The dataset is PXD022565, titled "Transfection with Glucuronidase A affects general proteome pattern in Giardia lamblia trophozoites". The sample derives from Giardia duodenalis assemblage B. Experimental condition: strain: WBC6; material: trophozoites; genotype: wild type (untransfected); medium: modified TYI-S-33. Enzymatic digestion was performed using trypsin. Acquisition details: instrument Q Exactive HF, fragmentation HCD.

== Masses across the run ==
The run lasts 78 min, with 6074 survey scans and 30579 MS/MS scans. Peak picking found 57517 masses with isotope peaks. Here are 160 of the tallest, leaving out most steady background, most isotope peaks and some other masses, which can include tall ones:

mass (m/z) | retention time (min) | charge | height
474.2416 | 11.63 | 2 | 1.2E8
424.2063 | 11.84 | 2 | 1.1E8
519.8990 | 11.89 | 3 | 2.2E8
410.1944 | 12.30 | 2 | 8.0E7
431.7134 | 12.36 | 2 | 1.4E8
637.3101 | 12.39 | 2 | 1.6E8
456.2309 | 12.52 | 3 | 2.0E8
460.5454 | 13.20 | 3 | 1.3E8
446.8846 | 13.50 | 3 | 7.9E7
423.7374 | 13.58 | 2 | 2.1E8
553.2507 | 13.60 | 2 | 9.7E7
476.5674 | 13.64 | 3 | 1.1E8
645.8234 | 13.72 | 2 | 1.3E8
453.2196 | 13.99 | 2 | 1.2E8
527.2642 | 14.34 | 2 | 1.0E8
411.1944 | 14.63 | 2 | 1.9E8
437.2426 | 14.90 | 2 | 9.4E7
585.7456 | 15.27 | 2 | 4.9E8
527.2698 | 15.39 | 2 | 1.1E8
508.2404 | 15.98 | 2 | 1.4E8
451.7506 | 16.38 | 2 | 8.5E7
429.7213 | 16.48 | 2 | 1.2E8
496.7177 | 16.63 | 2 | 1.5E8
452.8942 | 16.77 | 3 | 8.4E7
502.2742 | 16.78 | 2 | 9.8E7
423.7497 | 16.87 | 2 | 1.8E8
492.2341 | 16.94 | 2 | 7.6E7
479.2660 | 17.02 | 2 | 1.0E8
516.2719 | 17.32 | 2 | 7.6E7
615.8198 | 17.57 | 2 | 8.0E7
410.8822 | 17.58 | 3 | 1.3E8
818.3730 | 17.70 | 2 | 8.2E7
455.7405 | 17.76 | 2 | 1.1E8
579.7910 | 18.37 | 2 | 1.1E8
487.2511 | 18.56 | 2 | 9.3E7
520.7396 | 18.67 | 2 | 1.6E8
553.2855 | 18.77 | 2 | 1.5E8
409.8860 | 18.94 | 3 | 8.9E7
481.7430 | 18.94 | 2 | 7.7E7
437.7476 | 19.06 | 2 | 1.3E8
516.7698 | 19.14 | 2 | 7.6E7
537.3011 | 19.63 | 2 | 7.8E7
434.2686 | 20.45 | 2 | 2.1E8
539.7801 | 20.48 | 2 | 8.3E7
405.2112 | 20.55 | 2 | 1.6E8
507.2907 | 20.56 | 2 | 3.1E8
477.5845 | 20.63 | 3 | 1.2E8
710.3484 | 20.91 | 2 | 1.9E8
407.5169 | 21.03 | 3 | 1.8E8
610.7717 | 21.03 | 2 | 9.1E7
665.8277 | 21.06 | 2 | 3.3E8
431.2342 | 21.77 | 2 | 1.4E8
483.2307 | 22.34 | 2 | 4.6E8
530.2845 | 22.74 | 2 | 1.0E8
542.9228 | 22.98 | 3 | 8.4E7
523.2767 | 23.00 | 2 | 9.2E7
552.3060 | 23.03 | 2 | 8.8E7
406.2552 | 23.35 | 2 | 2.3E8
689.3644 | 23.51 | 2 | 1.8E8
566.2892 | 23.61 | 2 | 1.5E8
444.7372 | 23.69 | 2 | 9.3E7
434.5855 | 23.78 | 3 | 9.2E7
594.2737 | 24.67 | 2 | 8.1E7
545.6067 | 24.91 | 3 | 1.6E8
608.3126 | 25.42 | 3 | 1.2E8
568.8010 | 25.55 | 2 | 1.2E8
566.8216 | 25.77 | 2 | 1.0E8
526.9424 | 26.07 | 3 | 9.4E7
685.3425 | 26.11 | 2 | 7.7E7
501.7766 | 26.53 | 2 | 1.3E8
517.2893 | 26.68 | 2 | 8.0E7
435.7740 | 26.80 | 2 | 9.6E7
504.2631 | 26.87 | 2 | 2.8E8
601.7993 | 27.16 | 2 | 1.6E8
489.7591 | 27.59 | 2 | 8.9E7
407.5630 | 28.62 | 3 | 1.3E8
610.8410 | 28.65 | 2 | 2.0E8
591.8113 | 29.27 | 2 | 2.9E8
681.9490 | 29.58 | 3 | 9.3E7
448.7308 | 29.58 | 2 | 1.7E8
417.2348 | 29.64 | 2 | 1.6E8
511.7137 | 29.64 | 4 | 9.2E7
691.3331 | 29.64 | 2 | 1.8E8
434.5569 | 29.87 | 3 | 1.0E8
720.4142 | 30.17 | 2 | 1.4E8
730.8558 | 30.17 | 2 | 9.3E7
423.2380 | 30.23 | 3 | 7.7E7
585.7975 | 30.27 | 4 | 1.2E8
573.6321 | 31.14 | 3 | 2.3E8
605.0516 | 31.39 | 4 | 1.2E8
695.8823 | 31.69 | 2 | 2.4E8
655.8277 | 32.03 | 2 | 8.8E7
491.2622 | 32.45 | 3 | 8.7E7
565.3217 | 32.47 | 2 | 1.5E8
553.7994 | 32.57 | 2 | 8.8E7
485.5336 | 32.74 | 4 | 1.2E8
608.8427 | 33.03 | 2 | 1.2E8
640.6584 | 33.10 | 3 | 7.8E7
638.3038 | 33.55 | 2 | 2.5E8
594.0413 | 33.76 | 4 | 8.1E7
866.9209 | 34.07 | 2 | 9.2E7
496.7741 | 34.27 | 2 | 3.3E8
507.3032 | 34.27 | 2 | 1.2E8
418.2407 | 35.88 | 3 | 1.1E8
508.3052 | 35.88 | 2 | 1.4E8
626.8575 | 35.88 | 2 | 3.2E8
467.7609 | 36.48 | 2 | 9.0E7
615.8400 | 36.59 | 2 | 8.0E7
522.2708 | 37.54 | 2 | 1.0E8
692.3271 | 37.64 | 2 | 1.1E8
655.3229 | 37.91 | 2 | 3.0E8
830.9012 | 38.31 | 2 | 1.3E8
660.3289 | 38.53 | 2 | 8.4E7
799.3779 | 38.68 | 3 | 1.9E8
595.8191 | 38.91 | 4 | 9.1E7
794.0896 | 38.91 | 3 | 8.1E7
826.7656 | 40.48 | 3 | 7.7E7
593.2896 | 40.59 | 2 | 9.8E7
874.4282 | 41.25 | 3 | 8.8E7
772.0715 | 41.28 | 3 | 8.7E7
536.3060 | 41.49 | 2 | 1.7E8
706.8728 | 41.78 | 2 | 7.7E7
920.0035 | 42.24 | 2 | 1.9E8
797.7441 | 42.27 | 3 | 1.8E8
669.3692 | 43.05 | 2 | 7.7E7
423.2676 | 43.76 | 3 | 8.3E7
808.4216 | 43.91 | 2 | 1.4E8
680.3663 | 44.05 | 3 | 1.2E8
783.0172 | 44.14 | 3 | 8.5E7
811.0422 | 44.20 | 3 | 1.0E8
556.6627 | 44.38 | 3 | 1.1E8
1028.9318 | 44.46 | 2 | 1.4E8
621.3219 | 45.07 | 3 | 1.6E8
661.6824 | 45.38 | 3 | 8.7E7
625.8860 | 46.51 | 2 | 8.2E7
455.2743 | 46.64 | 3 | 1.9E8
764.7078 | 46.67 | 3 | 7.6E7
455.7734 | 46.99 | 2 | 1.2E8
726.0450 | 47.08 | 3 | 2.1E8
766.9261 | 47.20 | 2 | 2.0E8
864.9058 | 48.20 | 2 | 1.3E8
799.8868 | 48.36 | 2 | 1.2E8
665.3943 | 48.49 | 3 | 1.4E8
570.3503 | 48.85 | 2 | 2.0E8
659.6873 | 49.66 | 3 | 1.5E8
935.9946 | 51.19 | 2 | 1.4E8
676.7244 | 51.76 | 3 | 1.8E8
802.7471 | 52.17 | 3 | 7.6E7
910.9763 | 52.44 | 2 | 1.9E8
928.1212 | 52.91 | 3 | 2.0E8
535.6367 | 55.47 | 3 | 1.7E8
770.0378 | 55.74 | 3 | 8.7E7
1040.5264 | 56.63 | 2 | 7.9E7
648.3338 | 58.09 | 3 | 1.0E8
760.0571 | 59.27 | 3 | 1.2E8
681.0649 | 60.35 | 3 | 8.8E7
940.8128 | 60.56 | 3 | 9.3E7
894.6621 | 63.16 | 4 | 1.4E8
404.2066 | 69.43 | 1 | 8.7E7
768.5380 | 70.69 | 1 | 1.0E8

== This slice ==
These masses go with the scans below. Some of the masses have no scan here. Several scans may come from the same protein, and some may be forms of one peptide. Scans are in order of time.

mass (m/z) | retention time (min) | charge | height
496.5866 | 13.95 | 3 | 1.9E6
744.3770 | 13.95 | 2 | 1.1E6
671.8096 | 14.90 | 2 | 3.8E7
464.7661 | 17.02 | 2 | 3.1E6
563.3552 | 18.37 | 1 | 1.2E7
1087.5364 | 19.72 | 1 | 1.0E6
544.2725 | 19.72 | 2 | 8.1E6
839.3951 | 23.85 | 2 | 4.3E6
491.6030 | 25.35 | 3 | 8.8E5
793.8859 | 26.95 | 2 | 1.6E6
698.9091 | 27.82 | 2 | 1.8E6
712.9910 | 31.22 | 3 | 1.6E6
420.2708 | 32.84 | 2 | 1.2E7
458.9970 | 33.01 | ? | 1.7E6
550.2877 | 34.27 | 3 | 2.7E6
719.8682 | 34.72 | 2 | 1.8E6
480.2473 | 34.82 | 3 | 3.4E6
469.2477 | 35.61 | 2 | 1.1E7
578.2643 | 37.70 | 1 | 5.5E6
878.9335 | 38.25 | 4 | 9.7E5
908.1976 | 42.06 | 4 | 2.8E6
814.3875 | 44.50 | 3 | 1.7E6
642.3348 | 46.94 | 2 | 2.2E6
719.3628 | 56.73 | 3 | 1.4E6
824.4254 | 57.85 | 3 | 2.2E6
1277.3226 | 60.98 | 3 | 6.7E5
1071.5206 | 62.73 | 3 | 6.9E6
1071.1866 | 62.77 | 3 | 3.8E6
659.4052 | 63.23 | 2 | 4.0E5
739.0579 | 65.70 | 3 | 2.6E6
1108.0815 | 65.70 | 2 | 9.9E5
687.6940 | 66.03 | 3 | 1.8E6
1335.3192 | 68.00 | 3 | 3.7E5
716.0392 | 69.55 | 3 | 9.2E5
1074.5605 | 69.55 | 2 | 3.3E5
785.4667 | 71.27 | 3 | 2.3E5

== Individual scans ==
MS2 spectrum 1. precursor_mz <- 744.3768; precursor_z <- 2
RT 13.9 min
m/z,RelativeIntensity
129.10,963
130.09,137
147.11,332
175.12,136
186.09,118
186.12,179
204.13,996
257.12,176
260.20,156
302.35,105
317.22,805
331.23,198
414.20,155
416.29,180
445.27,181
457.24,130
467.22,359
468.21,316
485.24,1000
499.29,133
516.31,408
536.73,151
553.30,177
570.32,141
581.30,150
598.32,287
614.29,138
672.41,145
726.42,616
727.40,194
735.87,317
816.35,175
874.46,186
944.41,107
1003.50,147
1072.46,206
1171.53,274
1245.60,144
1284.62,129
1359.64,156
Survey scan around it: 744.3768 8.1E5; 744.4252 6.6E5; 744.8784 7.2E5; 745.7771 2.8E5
Ions assigned: 129.10 [y1-H2O] | 130.09 [y1-NH3] | 147.11 [y1] | 186.12 [y2-H2O] | 204.13 [y2] | 257.12 [QQ internal] | 317.22 [y3] | 416.29 [y4] | 468.21 [b4-NH3] | 536.73 [b9(2+)] | 614.29 [b5] | 672.41 [y6] | 735.87 [precursor-NH3(2+)] | 816.35 [b7] | 874.46 [y8] | 944.41 [b8] | 1003.50 [y9] | 1072.46 [b9] | 1171.53 [b10] | 1245.60 [y11] | 1284.62 [b11] | 1359.64 [y12]
Suggested sequence: KNNQESDQQVLGK
Reliability: 99%
Lower-ranked matches: none in contention

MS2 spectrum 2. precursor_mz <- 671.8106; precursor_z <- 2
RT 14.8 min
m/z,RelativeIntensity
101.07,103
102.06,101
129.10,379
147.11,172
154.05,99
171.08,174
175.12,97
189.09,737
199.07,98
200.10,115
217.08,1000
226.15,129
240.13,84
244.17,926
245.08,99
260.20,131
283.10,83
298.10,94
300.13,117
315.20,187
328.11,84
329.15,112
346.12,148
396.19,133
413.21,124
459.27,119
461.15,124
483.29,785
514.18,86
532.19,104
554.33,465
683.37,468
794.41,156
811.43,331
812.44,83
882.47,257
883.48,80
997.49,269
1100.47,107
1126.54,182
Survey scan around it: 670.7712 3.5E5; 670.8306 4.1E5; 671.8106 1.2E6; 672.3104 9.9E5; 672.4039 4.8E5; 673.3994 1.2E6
Ions assigned: 101.07 [Q immonium] | 102.06 [E immonium] | 129.10 [y1-H2O] | 147.11 [y1] | 189.09 [a2] | 199.07 [b2-H2O] | 200.10 [AQ internal] | 217.08 [b2] | 226.15 [y2-H2O] | 240.13 [APA internal] | 244.17 [y2] | 245.08 [ED internal] | 315.20 [y3] | 328.11 [b3-H2O] | 329.15 [AQE internal] | 346.12 [b3] | 461.15 [b4] | 483.29 [y5] | 514.18 [b5-H2O] | 532.19 [b5] | 554.33 [y6] | 683.37 [y7] | 794.41 [y8-NH3] | 811.43 [y8] | 882.47 [y9] | 997.49 [y10] | 1126.54 [y11]
Suggested sequence: SEEDAQEAPAAPK
Reliability: 99%
Lower-ranked matches: none in contention

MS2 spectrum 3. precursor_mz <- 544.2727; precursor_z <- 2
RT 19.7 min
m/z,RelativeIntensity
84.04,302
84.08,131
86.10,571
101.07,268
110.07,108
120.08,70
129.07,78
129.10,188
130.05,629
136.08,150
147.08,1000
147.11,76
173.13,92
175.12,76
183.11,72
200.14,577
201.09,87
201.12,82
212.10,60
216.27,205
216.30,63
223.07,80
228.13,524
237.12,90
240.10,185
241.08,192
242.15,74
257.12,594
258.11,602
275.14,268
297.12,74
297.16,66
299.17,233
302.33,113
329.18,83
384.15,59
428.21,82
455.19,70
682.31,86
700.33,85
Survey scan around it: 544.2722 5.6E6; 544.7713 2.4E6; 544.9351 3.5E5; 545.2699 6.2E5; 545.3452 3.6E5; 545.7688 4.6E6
Ions assigned: 84.04 [E-H2O immonium] | 86.10 [L/I immonium] | 101.07 [Q immonium] | 129.07 [y1-H2O] | 130.05 [y1-NH3] | 147.08 [y1] | 173.13 [SI-CO internal] | 183.11 [SI-H2O internal] | 200.14 [a2] | 201.09 [AE internal] | 201.12 [SI internal] | 228.13 [b2] | 242.15 [IQ internal] | 257.12 [y2-H2O] | 258.11 [y2-NH3] | 275.14 [y2] | 299.17 [b3] | 329.18 [QSI internal] | 428.21 [b4] | 682.31 [b7-H2O] | 700.33 [b7]
Suggested sequence: NLAEGQSIQQ
Reliability: 99%
Lower-ranked matches: none in contention

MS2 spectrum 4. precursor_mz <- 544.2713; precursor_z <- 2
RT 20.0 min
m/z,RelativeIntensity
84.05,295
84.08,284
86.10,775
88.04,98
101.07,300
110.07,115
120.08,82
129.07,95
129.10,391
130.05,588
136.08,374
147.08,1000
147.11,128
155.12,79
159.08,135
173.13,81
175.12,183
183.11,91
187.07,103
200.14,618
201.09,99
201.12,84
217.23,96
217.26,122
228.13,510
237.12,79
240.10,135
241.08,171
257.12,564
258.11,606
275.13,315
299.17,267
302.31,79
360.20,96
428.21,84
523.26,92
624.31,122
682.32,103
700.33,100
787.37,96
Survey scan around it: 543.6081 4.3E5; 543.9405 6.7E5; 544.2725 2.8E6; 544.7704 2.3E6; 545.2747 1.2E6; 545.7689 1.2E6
Same precursor as scan 3 and at about the same time. Shared peaks include scan 3's b2, b3, b4, b7, y1 and y2.
Ions assigned: 84.05 [E-H2O immonium] | 86.10 [L/I immonium] | 101.07 [Q immonium] | 129.07 [y1-H2O] | 130.05 [y1-NH3] | 147.08 [y1] | 159.08 [EG-CO internal] | 173.13 [SI-CO internal] | 183.11 [SI-H2O internal] | 187.07 [EG internal] | 200.14 [a2] | 201.09 [AE internal] | 201.12 [SI internal] | 228.13 [b2] | 257.12 [y2-H2O] | 258.11 [y2-NH3] | 275.13 [y2] | 299.17 [b3] | 428.21 [b4] | 682.32 [b7-H2O] | 700.33 [b7]
Suggested sequence: NLAEGQSIQQ
Reliability: 99%
Lower-ranked matches: none in contention

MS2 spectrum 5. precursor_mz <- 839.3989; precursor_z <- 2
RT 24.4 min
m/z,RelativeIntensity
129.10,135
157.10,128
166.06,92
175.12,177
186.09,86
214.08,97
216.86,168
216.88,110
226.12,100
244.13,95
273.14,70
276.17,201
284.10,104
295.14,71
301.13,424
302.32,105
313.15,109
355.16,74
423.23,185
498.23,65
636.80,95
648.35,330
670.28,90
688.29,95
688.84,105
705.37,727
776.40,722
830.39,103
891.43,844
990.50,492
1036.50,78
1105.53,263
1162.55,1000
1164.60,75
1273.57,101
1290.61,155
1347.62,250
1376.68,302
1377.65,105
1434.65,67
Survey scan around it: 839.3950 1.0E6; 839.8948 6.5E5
Ions assigned: 129.10 [a2] | 157.10 [b2] | 175.12 [y1] | 186.09 [GQ internal] | 226.12 [b3-H2O] | 244.13 [b3] | 276.17 [y2] | 313.15 [b4-H2O] | 423.23 [y3] | 498.23 [b6-H2O] | 636.80 [y12-H2O(2+)] | 648.35 [y5] | 670.28 [b8-H2O] | 688.29 [b8] | 705.37 [y6] | 776.40 [y7] | 830.39 [precursor-H2O(2+)] | 891.43 [y8] | 990.50 [y9] | 1105.53 [y10] | 1162.55 [y11] | 1273.57 [y12-NH3] | 1290.61 [y12] | 1347.62 [y13]
Suggested sequence: VGSSGQGDVDAGPQFTR
Reliability: 99%
Lower-ranked matches: none in contention

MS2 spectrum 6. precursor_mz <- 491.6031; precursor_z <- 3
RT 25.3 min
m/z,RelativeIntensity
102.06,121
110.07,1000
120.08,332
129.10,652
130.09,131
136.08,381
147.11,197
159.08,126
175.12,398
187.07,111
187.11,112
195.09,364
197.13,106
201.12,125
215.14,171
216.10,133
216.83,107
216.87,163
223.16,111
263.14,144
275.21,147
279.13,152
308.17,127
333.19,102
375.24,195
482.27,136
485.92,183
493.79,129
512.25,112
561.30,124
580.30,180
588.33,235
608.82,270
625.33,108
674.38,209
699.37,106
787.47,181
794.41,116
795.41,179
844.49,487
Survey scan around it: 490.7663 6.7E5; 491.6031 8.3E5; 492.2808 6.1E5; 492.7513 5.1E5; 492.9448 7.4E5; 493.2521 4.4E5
Ions assigned: 102.06 [E immonium] | 129.10 [y1-H2O] | 130.09 [y1-NH3] | 147.11 [y1] | 187.11 [y3-NH3(2+)] | 216.10 [b2] | 275.21 [y2] | 485.92 [precursor-NH3(3+)] | 512.25 [b5-H2O] | 588.33 [y5] | 625.33 [b6-H2O] | 699.37 [y6-H2O]
Suggested sequence: QSVSQLIEPTDKK
Reliability: 90%
Lower-ranked matches: none in contention

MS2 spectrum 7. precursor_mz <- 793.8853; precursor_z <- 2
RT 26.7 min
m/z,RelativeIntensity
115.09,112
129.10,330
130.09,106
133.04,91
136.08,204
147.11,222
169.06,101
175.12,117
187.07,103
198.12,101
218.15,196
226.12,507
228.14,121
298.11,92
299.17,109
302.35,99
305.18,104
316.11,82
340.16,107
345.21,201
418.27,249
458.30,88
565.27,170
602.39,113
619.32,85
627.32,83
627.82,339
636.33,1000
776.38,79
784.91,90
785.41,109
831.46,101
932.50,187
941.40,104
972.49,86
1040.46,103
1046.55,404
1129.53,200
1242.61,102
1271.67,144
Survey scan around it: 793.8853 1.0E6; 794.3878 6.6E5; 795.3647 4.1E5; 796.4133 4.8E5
Ions assigned: 129.10 [y1-H2O] | 130.09 [y1-NH3] | 147.11 [y1] | 169.06 [b2-H2O] | 187.07 [b2] | 198.12 [PQ-CO internal] | 218.15 [y2] | 226.12 [PQ internal] | 298.11 [b3-H2O] | 316.11 [b3] | 340.16 [PQN internal] | 418.27 [y4] | 602.39 [y6] | 627.32 [y12-H2O(2+)] | 627.82 [y12-NH3(2+)] | 636.33 [y12(2+)] | 831.46 [y8] | 932.50 [y9] | 1046.55 [y10] | 1271.67 [y12]
Suggested sequence: EGEPQNTNDALSLAK
Reliability: 99%
Lower-ranked matches: none in contention

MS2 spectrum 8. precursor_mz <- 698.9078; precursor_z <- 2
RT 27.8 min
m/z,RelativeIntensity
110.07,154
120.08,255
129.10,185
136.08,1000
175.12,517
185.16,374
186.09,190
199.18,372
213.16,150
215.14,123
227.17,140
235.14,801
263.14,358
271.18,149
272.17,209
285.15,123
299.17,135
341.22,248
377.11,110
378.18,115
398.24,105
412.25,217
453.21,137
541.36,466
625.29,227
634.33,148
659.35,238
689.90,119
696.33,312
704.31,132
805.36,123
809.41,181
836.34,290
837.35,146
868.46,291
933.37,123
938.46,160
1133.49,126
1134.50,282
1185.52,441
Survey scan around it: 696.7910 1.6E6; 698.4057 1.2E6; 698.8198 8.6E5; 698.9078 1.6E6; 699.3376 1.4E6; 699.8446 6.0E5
Ions assigned: 175.12 [y1] | 199.18 [a2] | 227.17 [b2] | 272.17 [y2] | 285.15 [NAV internal] | 299.17 [INA internal] | 341.22 [b3] | 398.24 [INAV internal] | 412.25 [b4] | 541.36 [y4] | 689.90 [precursor-NH3(2+)] | 868.46 [y8-NH3]
Suggested sequence: LINAVATGDRIPR with an M+1 precursor
Reliability: 99%
Lower-ranked matches: none in contention

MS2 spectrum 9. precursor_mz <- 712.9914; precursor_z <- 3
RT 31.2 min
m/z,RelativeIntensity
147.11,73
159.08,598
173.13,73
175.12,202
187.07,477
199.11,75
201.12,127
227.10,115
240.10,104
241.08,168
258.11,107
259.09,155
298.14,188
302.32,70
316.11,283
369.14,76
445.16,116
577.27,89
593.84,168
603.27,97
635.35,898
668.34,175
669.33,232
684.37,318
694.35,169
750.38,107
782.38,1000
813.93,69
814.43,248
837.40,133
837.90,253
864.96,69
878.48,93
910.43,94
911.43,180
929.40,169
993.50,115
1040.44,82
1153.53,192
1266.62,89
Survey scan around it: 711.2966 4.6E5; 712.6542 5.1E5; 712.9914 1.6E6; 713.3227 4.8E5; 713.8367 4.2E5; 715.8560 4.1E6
Ions assigned: 159.08 [a2] | 173.13 [SI-CO internal] | 175.12 [y1] | 187.07 [b2] | 199.11 [PE-CO internal] | 201.12 [SI internal] | 227.10 [PE internal] | 240.10 [EQ-H2O internal] | 241.08 [EE-H2O internal] | 258.11 [EQ internal] | 259.09 [EE internal] | 298.14 [PEA internal] | 316.11 [b3] | 445.16 [b4] | 577.27 [y9(2+)] | 635.35 [y5] | 669.33 [y11(2+)] | 750.38 [y6] | 782.38 [y13(2+)] | 837.40 [y14-H2O(2+)] | 837.90 [y14-NH3(2+)] | 993.50 [y8] | 1153.53 [y9] | 1266.62 [y10]
Suggested sequence: DAEEQPEALC[Carbamidomethyl]DKDPYSIR with an M+1 precursor
Reliability: 98%
Lower-ranked matches: none in contention

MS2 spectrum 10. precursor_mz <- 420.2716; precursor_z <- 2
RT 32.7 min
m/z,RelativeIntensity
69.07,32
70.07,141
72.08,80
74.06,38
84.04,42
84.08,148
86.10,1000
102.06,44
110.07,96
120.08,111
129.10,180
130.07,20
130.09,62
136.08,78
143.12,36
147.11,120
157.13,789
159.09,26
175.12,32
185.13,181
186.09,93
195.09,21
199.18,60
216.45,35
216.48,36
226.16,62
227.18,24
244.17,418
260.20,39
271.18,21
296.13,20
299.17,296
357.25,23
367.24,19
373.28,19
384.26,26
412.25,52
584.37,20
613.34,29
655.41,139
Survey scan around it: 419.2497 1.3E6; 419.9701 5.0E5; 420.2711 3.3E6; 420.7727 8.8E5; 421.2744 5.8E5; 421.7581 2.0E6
Ions assigned: 70.07 [P immonium] | 84.08 [K-NH3 immonium] | 86.10 [L/I immonium] | 129.10 [y1-H2O] | 130.09 [y1-NH3] | 147.11 [y1] | 157.13 [a2] | 185.13 [b2] | 186.09 [AN internal] | 199.18 [LI-CO internal] | 226.16 [y2-H2O] | 227.18 [LI internal] | 244.17 [y2] | 299.17 [IAN internal] | 357.25 [y3] | 412.25 [IANL internal] | 584.37 [y5] | 655.41 [y6]
Suggested sequence: AIANLIPK
Reliability: 99%
Lower-ranked matches: none in contention

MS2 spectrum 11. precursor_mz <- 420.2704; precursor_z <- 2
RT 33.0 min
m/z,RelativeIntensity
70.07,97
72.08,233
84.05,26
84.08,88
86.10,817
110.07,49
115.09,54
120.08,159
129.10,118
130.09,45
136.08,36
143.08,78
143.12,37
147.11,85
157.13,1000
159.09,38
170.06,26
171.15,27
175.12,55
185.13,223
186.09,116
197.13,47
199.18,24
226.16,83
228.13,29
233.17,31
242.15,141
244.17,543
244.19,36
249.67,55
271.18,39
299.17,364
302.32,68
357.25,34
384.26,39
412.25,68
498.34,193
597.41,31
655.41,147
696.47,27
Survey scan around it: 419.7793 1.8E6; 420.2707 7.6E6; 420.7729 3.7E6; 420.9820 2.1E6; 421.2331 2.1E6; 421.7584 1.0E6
The same precursor as scan 10 and at about the same time. Shared peaks include that scan's b2, y1, y2, y3 and y6.
Ions assigned: 70.07 [P immonium] | 84.08 [K-NH3 immonium] | 86.10 [L/I immonium] | 129.10 [y1-H2O] | 130.09 [y1-NH3] | 147.11 [y1] | 157.13 [a2] | 185.13 [b2] | 186.09 [AN internal] | 226.16 [y2-H2O] | 228.13 [NL internal] | 244.17 [y2] | 299.17 [IAN internal] | 357.25 [y3] | 412.25 [IANL internal] | 655.41 [y6]
Suggested sequence: AIANLIPK
Reliability: 98%
Lower-ranked matches: none in contention

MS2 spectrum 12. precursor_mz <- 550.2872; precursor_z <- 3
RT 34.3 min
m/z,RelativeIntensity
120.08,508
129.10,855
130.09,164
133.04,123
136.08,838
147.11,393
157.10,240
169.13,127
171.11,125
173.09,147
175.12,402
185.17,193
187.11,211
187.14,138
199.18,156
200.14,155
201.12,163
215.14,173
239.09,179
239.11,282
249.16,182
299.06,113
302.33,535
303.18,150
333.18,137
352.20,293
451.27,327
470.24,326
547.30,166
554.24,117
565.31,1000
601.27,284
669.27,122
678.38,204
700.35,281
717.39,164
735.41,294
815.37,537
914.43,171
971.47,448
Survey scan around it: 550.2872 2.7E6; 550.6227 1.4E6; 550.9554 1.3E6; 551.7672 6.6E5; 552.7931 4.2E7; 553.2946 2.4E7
Ions assigned: 129.10 [y1-H2O] | 130.09 [y1-NH3] | 147.11 [y1] | 157.10 [GV internal] | 171.11 [IG internal] | 187.14 [TI-CO internal] | 215.14 [TI internal] | 239.11 [b2] | 333.18 [y3] | 352.20 [b3] | 451.27 [b4] | 470.24 [y4] | 547.30 [b5-H2O] | 565.31 [b5] | 601.27 [y5] | 700.35 [y6] | 735.41 [b7] | 815.37 [y7] | 914.43 [y8] | 971.47 [y9]
Suggested sequence: HTIVNIGVDVMHADK
Reliability: 99%
Lower-ranked matches: none in contention

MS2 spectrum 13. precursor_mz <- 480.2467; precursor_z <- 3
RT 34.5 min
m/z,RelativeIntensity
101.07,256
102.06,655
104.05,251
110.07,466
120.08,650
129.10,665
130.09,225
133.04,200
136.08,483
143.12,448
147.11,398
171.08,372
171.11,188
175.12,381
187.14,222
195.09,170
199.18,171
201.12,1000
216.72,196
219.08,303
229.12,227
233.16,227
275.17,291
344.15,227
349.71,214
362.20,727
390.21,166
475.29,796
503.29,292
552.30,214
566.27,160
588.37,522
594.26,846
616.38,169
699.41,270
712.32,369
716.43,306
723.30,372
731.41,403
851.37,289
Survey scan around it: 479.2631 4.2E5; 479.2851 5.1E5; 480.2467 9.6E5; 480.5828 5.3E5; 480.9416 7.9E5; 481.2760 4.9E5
Ions assigned: 101.07 [Q immonium] | 102.06 [E immonium] | 110.07 [H immonium] | 129.10 [y1-H2O] | 130.09 [y1-NH3] | 147.11 [y1] | 195.09 [b2] | 201.12 [y2-NH3] | 229.12 [DL internal] | 275.17 [y3] | 349.71 [y7-H2O(2+)] | 362.20 [y4] | 475.29 [y5] | 566.27 [a6] | 588.37 [y6] | 594.26 [b6] | 699.41 [y7-NH3] | 716.43 [y7] | 723.30 [b7] | 851.37 [b8]
Suggested sequence: HGNGDLEQILSGAK
Reliability: 99%
Lower-ranked matches: none in contention

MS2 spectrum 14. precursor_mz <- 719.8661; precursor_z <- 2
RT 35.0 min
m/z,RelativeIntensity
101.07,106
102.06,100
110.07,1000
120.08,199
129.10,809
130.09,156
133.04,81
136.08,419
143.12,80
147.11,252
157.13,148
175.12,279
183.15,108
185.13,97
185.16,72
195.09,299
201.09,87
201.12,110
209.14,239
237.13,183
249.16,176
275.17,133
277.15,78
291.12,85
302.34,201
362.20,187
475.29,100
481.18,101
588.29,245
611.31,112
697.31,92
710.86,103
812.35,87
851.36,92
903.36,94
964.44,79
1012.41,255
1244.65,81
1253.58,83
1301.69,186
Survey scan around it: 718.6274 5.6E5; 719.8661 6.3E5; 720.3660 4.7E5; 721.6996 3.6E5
The same neutral mass as scan 13, in a different charge state and at about the same time. Recurring here: scan 13's b2, b8, y1, y3, y4 and y5.
Ions assigned: 101.07 [Q immonium] | 102.06 [E immonium] | 110.07 [H immonium] | 129.10 [y1-H2O] | 130.09 [y1-NH3] | 147.11 [y1] | 195.09 [b2] | 201.12 [y2-NH3] | 275.17 [y3] | 291.12 [b3-H2O] | 362.20 [y4] | 475.29 [y5] | 481.18 [b5] | 710.86 [precursor-H2O(2+)] | 851.36 [b8] | 964.44 [b9] | 1244.65 [y12]
Suggested sequence: HGNGDLEQILSGAK
Reliability: 99%
Lower-ranked matches: none in contention

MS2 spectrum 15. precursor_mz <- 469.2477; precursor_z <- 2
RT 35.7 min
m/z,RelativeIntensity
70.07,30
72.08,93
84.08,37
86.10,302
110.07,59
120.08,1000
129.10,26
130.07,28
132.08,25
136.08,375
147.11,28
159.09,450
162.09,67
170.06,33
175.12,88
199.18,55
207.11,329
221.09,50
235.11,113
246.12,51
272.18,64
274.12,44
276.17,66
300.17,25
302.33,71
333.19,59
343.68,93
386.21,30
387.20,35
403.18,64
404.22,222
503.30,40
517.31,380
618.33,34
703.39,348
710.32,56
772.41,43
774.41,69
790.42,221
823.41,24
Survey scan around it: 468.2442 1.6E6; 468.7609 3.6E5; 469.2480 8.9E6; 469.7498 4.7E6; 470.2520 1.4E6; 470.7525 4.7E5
Ions assigned: 86.10 [L/I immonium] | 120.08 [F immonium] | 159.09 [W immonium] | 175.12 [y1] | 207.11 [a2] | 235.11 [b2] | 246.12 [SW-CO internal] | 272.18 [WL-CO internal] | 274.12 [SW internal] | 276.17 [y2] | 300.17 [WL internal] | 343.68 [y5-NH3(2+)] | 386.21 [y3-H2O] | 387.20 [y3-NH3] | 403.18 [b3-H2O] | 404.22 [y3] | 517.31 [y4] | 703.39 [y5] | 772.41 [y6-H2O] | 790.42 [y6]
Suggested sequence: FSWLQTR
Reliability: 99%
Lower-ranked matches: none in contention

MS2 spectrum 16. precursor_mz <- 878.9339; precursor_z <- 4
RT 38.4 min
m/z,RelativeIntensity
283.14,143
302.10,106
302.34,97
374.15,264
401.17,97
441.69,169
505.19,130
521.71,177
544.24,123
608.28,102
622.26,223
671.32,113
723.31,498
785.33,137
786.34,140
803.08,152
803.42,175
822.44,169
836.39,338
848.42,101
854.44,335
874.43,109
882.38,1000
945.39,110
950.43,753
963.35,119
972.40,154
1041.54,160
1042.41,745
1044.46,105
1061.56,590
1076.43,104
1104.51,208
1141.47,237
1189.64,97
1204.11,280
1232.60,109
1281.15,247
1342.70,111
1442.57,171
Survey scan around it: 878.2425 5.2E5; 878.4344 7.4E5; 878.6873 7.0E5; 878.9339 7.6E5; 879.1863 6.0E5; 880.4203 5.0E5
Ions assigned: 723.31 [b7] | 822.44 [y8] | 874.43 [precursor-H2O(4+)] | 1061.56 [y11] | 1189.64 [y12]
Suggested sequence: HGPESTNTNPGPGTYEQDVSRVKPAAPAYSLSGK
Reliability: 60%
Lower-ranked matches: none in contention

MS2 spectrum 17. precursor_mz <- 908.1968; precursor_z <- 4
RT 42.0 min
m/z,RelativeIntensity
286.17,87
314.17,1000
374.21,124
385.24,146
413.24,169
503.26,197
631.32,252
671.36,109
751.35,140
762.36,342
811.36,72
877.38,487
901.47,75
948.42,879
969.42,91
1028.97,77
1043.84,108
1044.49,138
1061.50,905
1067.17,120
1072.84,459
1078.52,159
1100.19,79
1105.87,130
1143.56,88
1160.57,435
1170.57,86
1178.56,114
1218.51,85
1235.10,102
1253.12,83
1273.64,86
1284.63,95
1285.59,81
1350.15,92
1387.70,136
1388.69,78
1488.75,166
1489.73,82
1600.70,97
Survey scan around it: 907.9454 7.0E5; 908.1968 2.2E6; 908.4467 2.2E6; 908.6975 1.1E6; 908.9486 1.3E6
Ions assigned: 286.17 [a3] | 314.17 [b3] | 374.21 [y3] | 385.24 [a4] | 413.24 [b4] | 503.26 [y4] | 631.32 [y5] | 762.36 [y6] | 877.38 [y7] | 948.42 [y8] | 1043.84 [y29(3+)] | 1044.49 [y9-NH3] | 1061.50 [y9] | 1072.84 [y30(3+)] | 1105.87 [y31(3+)] | 1143.56 [y32(3+)] | 1160.57 [y10] | 1178.56 [b23(2+)] | 1235.10 [b24(2+)] | 1253.12 [y22(2+)] | 1284.63 [b25(2+)] | 1350.15 [y24(2+)] | 1387.70 [y12] | 1488.75 [y13]
Suggested sequence: AELVSGSASQGHWATQSSIDKTNLVIADMQEQAR with an M+1 precursor
Reliability: 99%
Lower-ranked matches: none in contention

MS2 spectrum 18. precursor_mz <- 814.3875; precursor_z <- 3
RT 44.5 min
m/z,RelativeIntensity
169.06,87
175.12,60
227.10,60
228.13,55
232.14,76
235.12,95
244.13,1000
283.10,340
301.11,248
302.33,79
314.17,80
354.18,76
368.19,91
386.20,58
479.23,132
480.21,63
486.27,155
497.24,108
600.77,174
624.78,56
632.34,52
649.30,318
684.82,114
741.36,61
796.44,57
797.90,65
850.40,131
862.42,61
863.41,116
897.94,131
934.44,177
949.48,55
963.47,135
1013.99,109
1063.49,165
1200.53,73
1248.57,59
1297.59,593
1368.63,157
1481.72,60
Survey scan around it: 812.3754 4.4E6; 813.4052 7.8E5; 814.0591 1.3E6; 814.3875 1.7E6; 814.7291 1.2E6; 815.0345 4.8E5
Ions assigned: 169.06 [b2-H2O] | 175.12 [y1] | 228.13 [NL internal] | 232.14 [y2] | 235.12 [PH internal] | 283.10 [b3-H2O] | 301.11 [b3] | 314.17 [AEL internal] | 386.20 [GNLT internal] | 497.24 [b5-H2O] | 600.77 [y11(2+)] | 649.30 [y12(2+)] | 684.82 [y13(2+)] | 741.36 [y14(2+)] | 797.90 [y15(2+)] | 862.42 [y16(2+)] | 863.41 [y8] | 897.94 [y17(2+)] | 934.44 [y9] | 963.47 [y18(2+)] | 1013.99 [y19(2+)] | 1063.49 [y10] | 1297.59 [y12] | 1368.63 [y13] | 1481.72 [y14]
Suggested sequence: EGNLTMAELLAPHEAGMTNVEGR with an M+1 precursor
Reliability: 99%
Lower-ranked matches: none in contention

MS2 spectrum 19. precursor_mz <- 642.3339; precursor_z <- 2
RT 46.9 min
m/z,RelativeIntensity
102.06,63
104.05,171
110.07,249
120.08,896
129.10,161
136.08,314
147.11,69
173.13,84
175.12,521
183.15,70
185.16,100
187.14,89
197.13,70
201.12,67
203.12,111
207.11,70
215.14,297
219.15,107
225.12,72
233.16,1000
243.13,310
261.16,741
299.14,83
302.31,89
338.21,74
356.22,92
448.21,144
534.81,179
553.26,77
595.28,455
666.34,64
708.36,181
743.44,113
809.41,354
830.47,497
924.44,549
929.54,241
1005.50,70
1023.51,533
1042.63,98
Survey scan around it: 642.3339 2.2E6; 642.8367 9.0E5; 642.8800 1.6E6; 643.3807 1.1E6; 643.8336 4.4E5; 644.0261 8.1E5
Ions assigned: 120.08 [F immonium] | 175.12 [y1] | 187.14 [TI-CO internal] | 197.13 [TI-H2O internal] | 215.14 [TI internal] | 233.16 [a2] | 261.16 [b2] | 448.21 [y4] | 595.28 [y5] | 708.36 [y6] | 809.41 [y7] | 924.44 [y8] | 1005.50 [y9-H2O] | 1023.51 [y9]
Suggested sequence: LFVDTIFSADR
Reliability: 99%
Lower-ranked matches: none in contention
Likely also present: ELLVSEVNLLR (2+), giving 243.13 [b2] | 356.22 [b3] | 743.44 [y6] | 830.47 [y7] | 929.54 [y8] | 1042.63 [y9]

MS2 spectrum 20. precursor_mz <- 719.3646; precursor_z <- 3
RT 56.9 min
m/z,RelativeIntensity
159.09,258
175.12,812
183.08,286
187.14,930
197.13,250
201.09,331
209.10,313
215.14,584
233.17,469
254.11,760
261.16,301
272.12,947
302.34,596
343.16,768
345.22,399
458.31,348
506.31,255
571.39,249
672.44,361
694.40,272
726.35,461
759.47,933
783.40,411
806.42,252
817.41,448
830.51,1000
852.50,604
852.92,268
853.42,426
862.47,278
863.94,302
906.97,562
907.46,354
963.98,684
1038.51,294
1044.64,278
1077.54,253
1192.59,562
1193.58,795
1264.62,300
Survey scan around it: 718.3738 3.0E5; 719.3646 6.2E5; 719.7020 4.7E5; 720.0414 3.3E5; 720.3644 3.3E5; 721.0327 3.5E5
Ions assigned: 175.12 [y1] | 187.14 [a2] | 197.13 [b2-H2O] | 215.14 [b2] | 345.22 [y3] | 458.31 [y4] | 571.39 [y5] | 672.44 [y6] | 759.47 [y7] | 783.40 [y14-NH3(2+)] | 830.51 [y8] | 1044.64 [y10]
Suggested sequence: TLTEEQC[Carbamidomethyl]SYTLASTLLGLR
Reliability: 90%
Lower-ranked matches: none in contention

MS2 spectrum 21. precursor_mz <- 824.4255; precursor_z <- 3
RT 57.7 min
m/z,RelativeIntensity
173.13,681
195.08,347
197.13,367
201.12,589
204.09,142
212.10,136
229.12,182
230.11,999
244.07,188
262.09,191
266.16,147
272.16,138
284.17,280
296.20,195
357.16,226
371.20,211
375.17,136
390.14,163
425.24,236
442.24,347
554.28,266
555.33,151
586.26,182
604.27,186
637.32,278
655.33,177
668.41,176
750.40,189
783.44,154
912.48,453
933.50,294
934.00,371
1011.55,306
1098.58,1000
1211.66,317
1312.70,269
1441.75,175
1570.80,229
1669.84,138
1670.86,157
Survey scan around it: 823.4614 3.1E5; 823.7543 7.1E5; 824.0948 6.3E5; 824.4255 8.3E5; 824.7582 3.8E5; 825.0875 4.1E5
Ions assigned: 173.13 [IS-CO internal] | 197.13 [PV internal] | 201.12 [IS internal] | 212.10 [b2-H2O] | 229.12 [VE internal] | 230.11 [b2] | 244.07 [C[Carbamidomethyl]T-H2O internal] | 262.09 [C[Carbamidomethyl]T internal] | 266.16 [y2-H2O] | 272.16 [IAS internal] | 284.17 [y2] | 296.20 [PVV internal] | 357.16 [C[Carbamidomethyl]TL-H2O internal] | 371.20 [y3] | 375.17 [C[Carbamidomethyl]TL internal] | 390.14 [b3] | 425.24 [PVVE internal] | 442.24 [y4] | 554.28 [PVVEE internal] | 555.33 [y5] | 586.26 [b5-H2O] | 604.27 [b5] | 655.33 [PVVEET internal] | 668.41 [y6] | 783.44 [y7] | 912.48 [y8] | 933.50 [y17(2+)] | 934.00 [y17(2+) 13C] | 1011.55 [y9] | 1098.58 [y10] | 1211.66 [y11] | 1312.70 [y12] | 1441.75 [y13] | 1570.80 [y14] | 1669.84 [y15] | 1670.86 [y15 13C]
Suggested sequence: TQC[Carbamidomethyl]TLPVVEETISVEDLIASHK with an M+2 precursor
Reliability: 99%
Lower-ranked matches: none in contention

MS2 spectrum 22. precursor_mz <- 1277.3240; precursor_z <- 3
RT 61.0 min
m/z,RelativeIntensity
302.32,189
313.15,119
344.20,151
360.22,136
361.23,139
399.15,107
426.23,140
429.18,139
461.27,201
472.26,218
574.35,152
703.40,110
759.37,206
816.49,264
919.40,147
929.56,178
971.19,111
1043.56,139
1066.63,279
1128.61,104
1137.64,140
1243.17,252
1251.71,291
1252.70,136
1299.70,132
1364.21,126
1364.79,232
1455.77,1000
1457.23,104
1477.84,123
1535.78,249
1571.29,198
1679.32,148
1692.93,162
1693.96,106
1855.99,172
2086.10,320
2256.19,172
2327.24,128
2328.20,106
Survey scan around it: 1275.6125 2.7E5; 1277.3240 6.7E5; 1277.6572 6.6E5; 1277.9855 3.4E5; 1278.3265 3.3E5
Ions assigned: 313.15 [PSGA internal] | 344.20 [b3] | 360.22 [y4] | 426.23 [PSGAI internal] | 461.27 [y5] | 472.26 [b4] | 574.35 [y6] | 703.40 [y7] | 759.37 [b7] | 816.49 [y8] | 919.40 [b8] | 929.56 [y9] | 1043.56 [y19(2+)] | 1066.63 [y10] | 1128.61 [y21(2+)] | 1243.17 [y24(2+)] | 1251.71 [y12] | 1299.70 [y25(2+)] | 1364.79 [y13] | 1455.77 [y29(2+)] | 1535.78 [y30(2+)] | 1571.29 [y31(2+)] | 1679.32 [y33(2+)] | 2086.10 [y19] | 2256.19 [y21] | 2327.24 [y22]
Suggested sequence: MVLQSEAC[Carbamidomethyl]PSGAISAAGITEYNTLLNAHILELTGGVK with an M+1 precursor
Reliability: 99%
Lower-ranked matches: none in contention

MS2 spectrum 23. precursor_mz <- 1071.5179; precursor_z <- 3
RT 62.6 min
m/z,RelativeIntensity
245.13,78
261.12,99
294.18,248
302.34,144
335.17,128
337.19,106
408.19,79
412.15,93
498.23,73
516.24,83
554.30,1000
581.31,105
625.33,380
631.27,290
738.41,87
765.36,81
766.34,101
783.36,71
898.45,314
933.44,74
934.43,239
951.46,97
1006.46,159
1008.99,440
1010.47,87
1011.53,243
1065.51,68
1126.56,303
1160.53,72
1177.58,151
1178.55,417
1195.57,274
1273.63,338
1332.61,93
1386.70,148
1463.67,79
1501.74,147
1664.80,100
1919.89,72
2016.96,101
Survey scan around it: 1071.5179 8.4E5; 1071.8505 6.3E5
Ions assigned: 245.13 [PF internal] | 261.12 [PY internal] | 294.18 [y2] | 337.19 [PAPA internal] | 408.19 [PYF internal] | 412.15 [b4-H2O] | 516.24 [b11-NH3(2+)] | 554.30 [y4] | 581.31 [PAPAPF internal] | 625.33 [y5] | 631.27 [PGPTYD internal] | 738.41 [y6] | 765.36 [b8-H2O] | 766.34 [b8-NH3] | 783.36 [b8] | 898.45 [y7] | 933.44 [b10-H2O] | 934.43 [b10-NH3] | 951.46 [b10] | 1008.99 [y17(2+)] | 1011.53 [y8] | 1065.51 [precursor-NH3(3+)] | 1126.56 [y9] | 1177.58 [b12-H2O] | 1178.55 [b12-NH3] | 1195.57 [b12] | 1273.63 [y10] | 1332.61 [b14-NH3] | 1386.70 [y11] | 1501.74 [y12] | 1664.80 [y13] | 2016.96 [y17]
Suggested sequence: QGEDGKPAPAPFPGPTYDLFDIC[Carbamidomethyl]IAPYFK with an M+1 precursor
Reliability: 99%
Lower-ranked matches: none in contention

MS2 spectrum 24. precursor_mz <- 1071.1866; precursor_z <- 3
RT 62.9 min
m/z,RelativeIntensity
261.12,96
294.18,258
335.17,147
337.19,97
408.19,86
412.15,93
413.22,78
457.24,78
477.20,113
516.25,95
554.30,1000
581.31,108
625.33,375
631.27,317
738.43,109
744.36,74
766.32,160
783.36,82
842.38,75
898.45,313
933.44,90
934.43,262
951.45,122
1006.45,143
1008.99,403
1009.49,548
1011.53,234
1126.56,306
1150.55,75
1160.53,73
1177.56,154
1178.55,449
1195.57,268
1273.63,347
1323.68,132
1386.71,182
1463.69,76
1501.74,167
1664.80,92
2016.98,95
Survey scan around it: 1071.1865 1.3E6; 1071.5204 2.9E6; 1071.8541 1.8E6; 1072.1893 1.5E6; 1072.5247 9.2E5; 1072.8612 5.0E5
Ions assigned: 261.12 [PY internal] | 294.18 [y2] | 337.19 [PAPA internal] | 408.19 [PYF internal] | 412.15 [b4-H2O] | 413.22 [PAPF internal] | 457.24 [y3] | 477.20 [PTYD internal] | 516.25 [b11-NH3(2+)] | 554.30 [y4] | 581.31 [PAPAPF internal] | 625.33 [y5] | 631.27 [PGPTYD internal] | 783.36 [b8] | 898.45 [y7] | 933.44 [b10-H2O] | 934.43 [b10-NH3] | 951.45 [b10] | 1008.99 [y17(2+)] | 1009.49 [y27(3+)] | 1011.53 [y8] | 1126.56 [y9] | 1177.56 [b12-H2O] | 1178.55 [b12-NH3] | 1195.57 [b12] | 1273.63 [y10] | 1386.71 [y11] | 1501.74 [y12] | 1664.80 [y13] | 2016.98 [y17]
Suggested sequence: QGEDGKPAPAPFPGPTYDLFDIC[Carbamidomethyl]IAPYFK
Reliability: 99%
Lower-ranked matches: none in contention

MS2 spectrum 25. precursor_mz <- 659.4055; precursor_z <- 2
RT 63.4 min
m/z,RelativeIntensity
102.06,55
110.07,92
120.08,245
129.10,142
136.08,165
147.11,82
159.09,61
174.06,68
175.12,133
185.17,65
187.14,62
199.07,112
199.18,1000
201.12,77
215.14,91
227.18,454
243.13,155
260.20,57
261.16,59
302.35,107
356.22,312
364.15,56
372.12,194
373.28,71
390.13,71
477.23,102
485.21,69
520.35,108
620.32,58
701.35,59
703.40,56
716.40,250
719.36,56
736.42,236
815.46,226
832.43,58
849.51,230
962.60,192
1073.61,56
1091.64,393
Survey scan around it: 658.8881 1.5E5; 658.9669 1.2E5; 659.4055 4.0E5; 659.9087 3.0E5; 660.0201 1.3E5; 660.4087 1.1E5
Ions assigned: 102.06 [E immonium] | 120.08 [F immonium] | 129.10 [y1-H2O] | 147.11 [y1] | 199.18 [a2] | 201.12 [LS internal] | 215.14 [IE-CO internal] | 227.18 [b2] | 243.13 [IE internal] | 260.20 [y2] | 261.16 [FL internal] | 356.22 [b3] | 364.15 [SEF internal] | 373.28 [y3] | 477.23 [LSEF internal] | 520.35 [y4] | 736.42 [y6] | 849.51 [y7] | 962.60 [y8] | 1091.64 [y9]
Suggested sequence: IIELLSEFLLK
Reliability: 99%
Lower-ranked matches: none in contention

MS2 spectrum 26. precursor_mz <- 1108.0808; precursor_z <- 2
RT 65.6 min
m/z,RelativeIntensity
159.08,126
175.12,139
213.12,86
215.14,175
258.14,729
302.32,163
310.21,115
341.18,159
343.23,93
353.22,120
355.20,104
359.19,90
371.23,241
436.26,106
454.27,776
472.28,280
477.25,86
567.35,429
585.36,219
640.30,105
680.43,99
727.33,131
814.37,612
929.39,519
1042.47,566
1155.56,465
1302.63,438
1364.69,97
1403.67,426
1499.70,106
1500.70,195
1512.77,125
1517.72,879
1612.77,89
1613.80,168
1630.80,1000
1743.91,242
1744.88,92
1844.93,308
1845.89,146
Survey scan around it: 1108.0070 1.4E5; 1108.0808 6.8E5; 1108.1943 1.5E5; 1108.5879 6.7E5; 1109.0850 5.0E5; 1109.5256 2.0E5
Ions assigned: 159.08 [b2] | 175.12 [y1] | 215.14 [IT internal] | 258.14 [b3] | 343.23 [a4] | 353.22 [b4-H2O] | 371.23 [b4] | 454.27 [b5-H2O] | 472.28 [b5] | 477.25 [y4] | 567.35 [b6-H2O] | 585.36 [b6] | 640.30 [y5] | 680.43 [b7-H2O] | 727.33 [y6] | 814.37 [y7] | 929.39 [y8] | 1042.47 [y9] | 1155.56 [y10] | 1302.63 [y11] | 1403.67 [y12] | 1499.70 [y13-H2O] | 1500.70 [y13-NH3] | 1517.72 [y13] | 1630.80 [y14] | 1743.91 [y15] | 1844.93 [y16]
Suggested sequence: TGVITILNTFILDSSYNTSR
Reliability: 99%
Lower-ranked matches: none in contention

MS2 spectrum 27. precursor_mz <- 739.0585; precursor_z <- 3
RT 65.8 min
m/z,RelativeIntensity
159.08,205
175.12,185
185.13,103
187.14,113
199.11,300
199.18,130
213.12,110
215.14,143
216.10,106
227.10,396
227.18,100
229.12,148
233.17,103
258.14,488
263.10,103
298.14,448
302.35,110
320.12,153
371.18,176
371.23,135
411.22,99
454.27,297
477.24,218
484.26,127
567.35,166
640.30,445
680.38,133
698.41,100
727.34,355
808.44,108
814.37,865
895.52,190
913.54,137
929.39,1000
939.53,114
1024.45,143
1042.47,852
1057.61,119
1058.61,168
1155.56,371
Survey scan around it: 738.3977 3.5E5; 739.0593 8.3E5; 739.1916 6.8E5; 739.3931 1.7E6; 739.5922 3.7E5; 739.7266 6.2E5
Same neutral mass as scan 26, in a different charge state and at about the same time. Shared peaks include that scan's y1, y4, y5, y6, y7, y8, y9 and y10.
Ions assigned: 159.08 [b2] | 175.12 [y1] | 187.14 [IT-CO internal] | 199.18 [IL-CO internal] | 215.14 [IT internal] | 216.10 [NT internal] | 227.18 [IL internal] | 229.12 [LD internal] | 258.14 [b3] | 371.23 [b4] | 454.27 [b5-H2O] | 477.24 [y4] | 567.35 [b6-H2O] | 640.30 [y5] | 727.34 [y6] | 814.37 [y7] | 895.52 [b9-H2O] | 913.54 [b9] | 929.39 [y8] | 1042.47 [y9] | 1155.56 [y10]
Suggested sequence: TGVITILNTFILDSSYNTSR
Reliability: 99%
Lower-ranked matches: none in contention

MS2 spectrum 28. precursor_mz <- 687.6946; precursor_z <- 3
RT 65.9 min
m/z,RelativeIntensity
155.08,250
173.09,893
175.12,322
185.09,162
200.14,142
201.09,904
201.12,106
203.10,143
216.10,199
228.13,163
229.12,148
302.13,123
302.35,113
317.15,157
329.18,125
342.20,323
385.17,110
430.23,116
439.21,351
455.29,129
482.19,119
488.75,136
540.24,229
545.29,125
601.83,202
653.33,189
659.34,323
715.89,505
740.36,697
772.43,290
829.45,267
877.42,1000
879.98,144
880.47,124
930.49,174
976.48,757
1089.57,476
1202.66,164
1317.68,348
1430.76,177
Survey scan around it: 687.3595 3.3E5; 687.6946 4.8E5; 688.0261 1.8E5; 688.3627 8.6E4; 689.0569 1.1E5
Ions assigned: -
Suggested sequence: unknown

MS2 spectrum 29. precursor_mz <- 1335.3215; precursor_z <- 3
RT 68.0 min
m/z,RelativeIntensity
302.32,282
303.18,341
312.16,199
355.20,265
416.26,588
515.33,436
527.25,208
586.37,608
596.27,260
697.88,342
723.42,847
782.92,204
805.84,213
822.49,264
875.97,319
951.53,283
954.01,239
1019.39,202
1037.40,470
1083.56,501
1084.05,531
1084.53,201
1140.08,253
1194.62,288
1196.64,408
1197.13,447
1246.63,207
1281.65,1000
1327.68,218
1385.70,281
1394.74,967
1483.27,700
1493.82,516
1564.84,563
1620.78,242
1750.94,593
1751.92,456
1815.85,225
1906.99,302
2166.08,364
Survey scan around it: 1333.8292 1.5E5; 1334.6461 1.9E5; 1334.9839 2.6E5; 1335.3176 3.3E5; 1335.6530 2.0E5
Ions assigned: 303.18 [y2] | 312.16 [DPV internal] | 355.20 [b4-H2O] | 416.26 [y3] | 515.33 [y4] | 527.25 [b6-NH3] | 586.37 [y5] | 697.88 [y12(2+)] | 723.42 [y6] | 782.92 [y14(2+)] | 822.49 [y7] | 875.97 [y15(2+)] | 951.53 [y8] | 954.01 [y17(2+)] | 1019.39 [b10-H2O] | 1037.40 [b10] | 1083.56 [y20(2+)] | 1140.08 [y21(2+)] | 1194.62 [y10] | 1196.64 [y22(2+)] | 1281.65 [y11] | 1327.68 [y24(2+)] | 1394.74 [y12] | 1483.27 [y27(2+)] | 1493.82 [y13] | 1564.84 [y14] | 1620.78 [y29(2+)] | 1750.94 [y15] | 1906.99 [y17] | 2166.08 [y20]
Suggested sequence: TGTIGNSMC[Carbamidomethyl]DPVDYVILGSDGVWAVLSNEEVHAVIQR with an M+2 precursor
Reliability: 99%
Lower-ranked matches: none in contention

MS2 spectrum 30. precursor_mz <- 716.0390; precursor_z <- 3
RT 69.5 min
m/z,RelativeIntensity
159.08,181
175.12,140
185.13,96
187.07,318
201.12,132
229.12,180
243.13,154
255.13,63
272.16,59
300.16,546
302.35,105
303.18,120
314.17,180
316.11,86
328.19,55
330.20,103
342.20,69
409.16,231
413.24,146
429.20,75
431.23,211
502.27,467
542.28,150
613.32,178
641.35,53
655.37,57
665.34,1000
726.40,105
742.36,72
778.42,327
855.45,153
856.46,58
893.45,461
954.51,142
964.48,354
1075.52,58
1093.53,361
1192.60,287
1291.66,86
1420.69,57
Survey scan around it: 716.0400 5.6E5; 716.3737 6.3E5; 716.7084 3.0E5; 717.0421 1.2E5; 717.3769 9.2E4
Ions assigned: 159.08 [a2] | 175.12 [y1] | 185.13 [AL internal] | 187.07 [b2] | 201.12 [EV-CO internal] | 229.12 [EV internal] | 243.13 [LE internal] | 272.16 [a3] | 300.16 [b3] | 303.18 [y2] | 314.17 [LEA internal] | 316.11 [EAD internal] | 328.19 [EVV internal] | 342.20 [LEV internal] | 413.24 [b4] | 429.20 [EADI internal] | 431.23 [y3] | 502.27 [y4] | 542.28 [b5] | 613.32 [b6] | 665.34 [y5] | 726.40 [b7] | 778.42 [y6] | 855.45 [b8] | 893.45 [y7] | 954.51 [b9] | 964.48 [y8] | 1075.52 [y9-H2O] | 1093.53 [y9] | 1192.60 [y10] | 1291.66 [y11]
Suggested sequence: DALLEALEVVEADIYAQQR
Reliability: 99%
Lower-ranked matches: none in contention

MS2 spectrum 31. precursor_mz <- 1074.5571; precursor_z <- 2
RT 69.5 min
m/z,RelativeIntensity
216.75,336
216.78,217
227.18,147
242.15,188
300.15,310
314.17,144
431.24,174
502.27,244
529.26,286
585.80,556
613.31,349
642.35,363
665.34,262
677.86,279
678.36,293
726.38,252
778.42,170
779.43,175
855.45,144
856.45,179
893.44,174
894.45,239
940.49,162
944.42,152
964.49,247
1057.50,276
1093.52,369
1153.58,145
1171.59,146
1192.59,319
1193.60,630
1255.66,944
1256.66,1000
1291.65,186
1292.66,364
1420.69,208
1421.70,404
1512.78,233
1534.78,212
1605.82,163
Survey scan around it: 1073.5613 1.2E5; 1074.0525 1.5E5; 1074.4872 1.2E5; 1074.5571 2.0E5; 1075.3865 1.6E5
Ions assigned: 300.15 [b3] | 314.17 [LEA internal] | 431.24 [y3] | 502.27 [y4] | 613.31 [b6] | 665.34 [y5] | 778.42 [y6] | 779.43 [y6 13C] | 855.45 [b8] | 856.45 [b8 13C] | 893.44 [y7] | 894.45 [y7 13C] | 964.49 [y8] | 1093.52 [y9] | 1192.59 [y10] | 1193.60 [y10 13C] | 1291.65 [y11] | 1292.66 [y11 13C] | 1420.69 [y12] | 1421.70 [y12 13C]
Suggested sequence: DALLEALEVVEADIYAQQR with an M+2 precursor
Reliability: 99%
Lower-ranked matches: none in contention

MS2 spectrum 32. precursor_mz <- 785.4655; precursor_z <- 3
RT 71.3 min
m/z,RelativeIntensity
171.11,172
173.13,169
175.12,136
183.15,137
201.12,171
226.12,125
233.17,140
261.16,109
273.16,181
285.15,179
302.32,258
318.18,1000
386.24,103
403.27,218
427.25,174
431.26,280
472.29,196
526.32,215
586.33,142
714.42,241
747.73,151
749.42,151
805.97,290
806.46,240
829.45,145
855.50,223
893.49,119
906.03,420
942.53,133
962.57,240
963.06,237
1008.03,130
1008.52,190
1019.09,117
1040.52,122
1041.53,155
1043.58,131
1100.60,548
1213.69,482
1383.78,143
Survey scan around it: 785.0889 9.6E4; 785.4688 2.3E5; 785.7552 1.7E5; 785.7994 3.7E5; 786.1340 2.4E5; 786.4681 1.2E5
Ions assigned: 171.11 [b2] | 173.13 [TV-CO internal] | 175.12 [y1] | 201.12 [TV internal] | 233.17 [FL-CO internal] | 261.16 [FL internal] | 285.15 [y5-NH3(2+)] | 318.18 [b3] | 403.27 [a4] | 431.26 [b4] | 472.29 [y4] | 586.33 [y5] | 714.42 [y6] | 749.42 [y14(2+)] | 805.97 [y15(2+)] | 829.45 [y7] | 855.50 [y16(2+)] | 906.03 [y17(2+)] | 942.53 [y8] | 962.57 [y18(2+)] | 1019.09 [y19(2+)] | 1043.58 [y9] | 1100.60 [y10] | 1213.69 [y11] | 1383.78 [y13]
Suggested sequence: IGFLLTVLNGILGTLDKNPSLR
Reliability: 99%
Lower-ranked matches: none in contention

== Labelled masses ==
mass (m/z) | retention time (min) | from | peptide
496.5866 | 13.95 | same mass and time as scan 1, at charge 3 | KNNQESDQQVLGK
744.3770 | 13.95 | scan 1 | KNNQESDQQVLGK
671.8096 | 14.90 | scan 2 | SEEDAQEAPAAPK
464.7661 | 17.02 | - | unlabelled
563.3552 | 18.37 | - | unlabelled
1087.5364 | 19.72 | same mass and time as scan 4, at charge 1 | NLAEGQSIQQ
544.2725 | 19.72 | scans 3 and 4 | NLAEGQSIQQ
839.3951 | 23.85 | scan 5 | VGSSGQGDVDAGPQFTR
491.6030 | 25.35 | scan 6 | QSVSQLIEPTDKK
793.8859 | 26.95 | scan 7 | EGEPQNTNDALSLAK
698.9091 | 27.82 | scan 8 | LINAVATGDRIPR with an M+1 precursor
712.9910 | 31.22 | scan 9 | DAEEQPEALC[Carbamidomethyl]DKDPYSIR with an M+1 precursor
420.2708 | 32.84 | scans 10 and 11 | AIANLIPK
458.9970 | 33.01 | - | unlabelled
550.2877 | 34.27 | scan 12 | HTIVNIGVDVMHADK
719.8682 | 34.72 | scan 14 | HGNGDLEQILSGAK
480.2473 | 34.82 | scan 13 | HGNGDLEQILSGAK
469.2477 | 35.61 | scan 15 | FSWLQTR
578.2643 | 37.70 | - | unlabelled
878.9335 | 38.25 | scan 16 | HGPESTNTNPGPGTYEQDVSRVKPAAPAYSLSGK (uncertain)
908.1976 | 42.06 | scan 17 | AELVSGSASQGHWATQSSIDKTNLVIADMQEQAR with an M+1 precursor
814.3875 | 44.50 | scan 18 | EGNLTMAELLAPHEAGMTNVEGR with an M+1 precursor
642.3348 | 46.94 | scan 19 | LFVDTIFSADR
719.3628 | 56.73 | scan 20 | TLTEEQC[Carbamidomethyl]SYTLASTLLGLR
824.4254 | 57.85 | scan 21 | TQC[Carbamidomethyl]TLPVVEETISVEDLIASHK with an M+2 precursor
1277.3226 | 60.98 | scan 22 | MVLQSEAC[Carbamidomethyl]PSGAISAAGITEYNTLLNAHILELTGGVK with an M+1 precursor
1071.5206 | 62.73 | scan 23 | QGEDGKPAPAPFPGPTYDLFDIC[Carbamidomethyl]IAPYFK with an M+1 precursor
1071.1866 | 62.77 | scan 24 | QGEDGKPAPAPFPGPTYDLFDIC[Carbamidomethyl]IAPYFK
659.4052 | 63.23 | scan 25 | IIELLSEFLLK
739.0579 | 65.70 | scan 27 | TGVITILNTFILDSSYNTSR
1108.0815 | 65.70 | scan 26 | TGVITILNTFILDSSYNTSR
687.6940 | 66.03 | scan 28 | unlabelled
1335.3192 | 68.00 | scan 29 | TGTIGNSMC[Carbamidomethyl]DPVDYVILGSDGVWAVLSNEEVHAVIQR with an M+2 precursor
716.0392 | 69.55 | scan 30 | DALLEALEVVEADIYAQQR
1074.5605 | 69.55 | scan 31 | DALLEALEVVEADIYAQQR with an M+2 precursor
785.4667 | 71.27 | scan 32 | IGFLLTVLNGILGTLDKNPSLR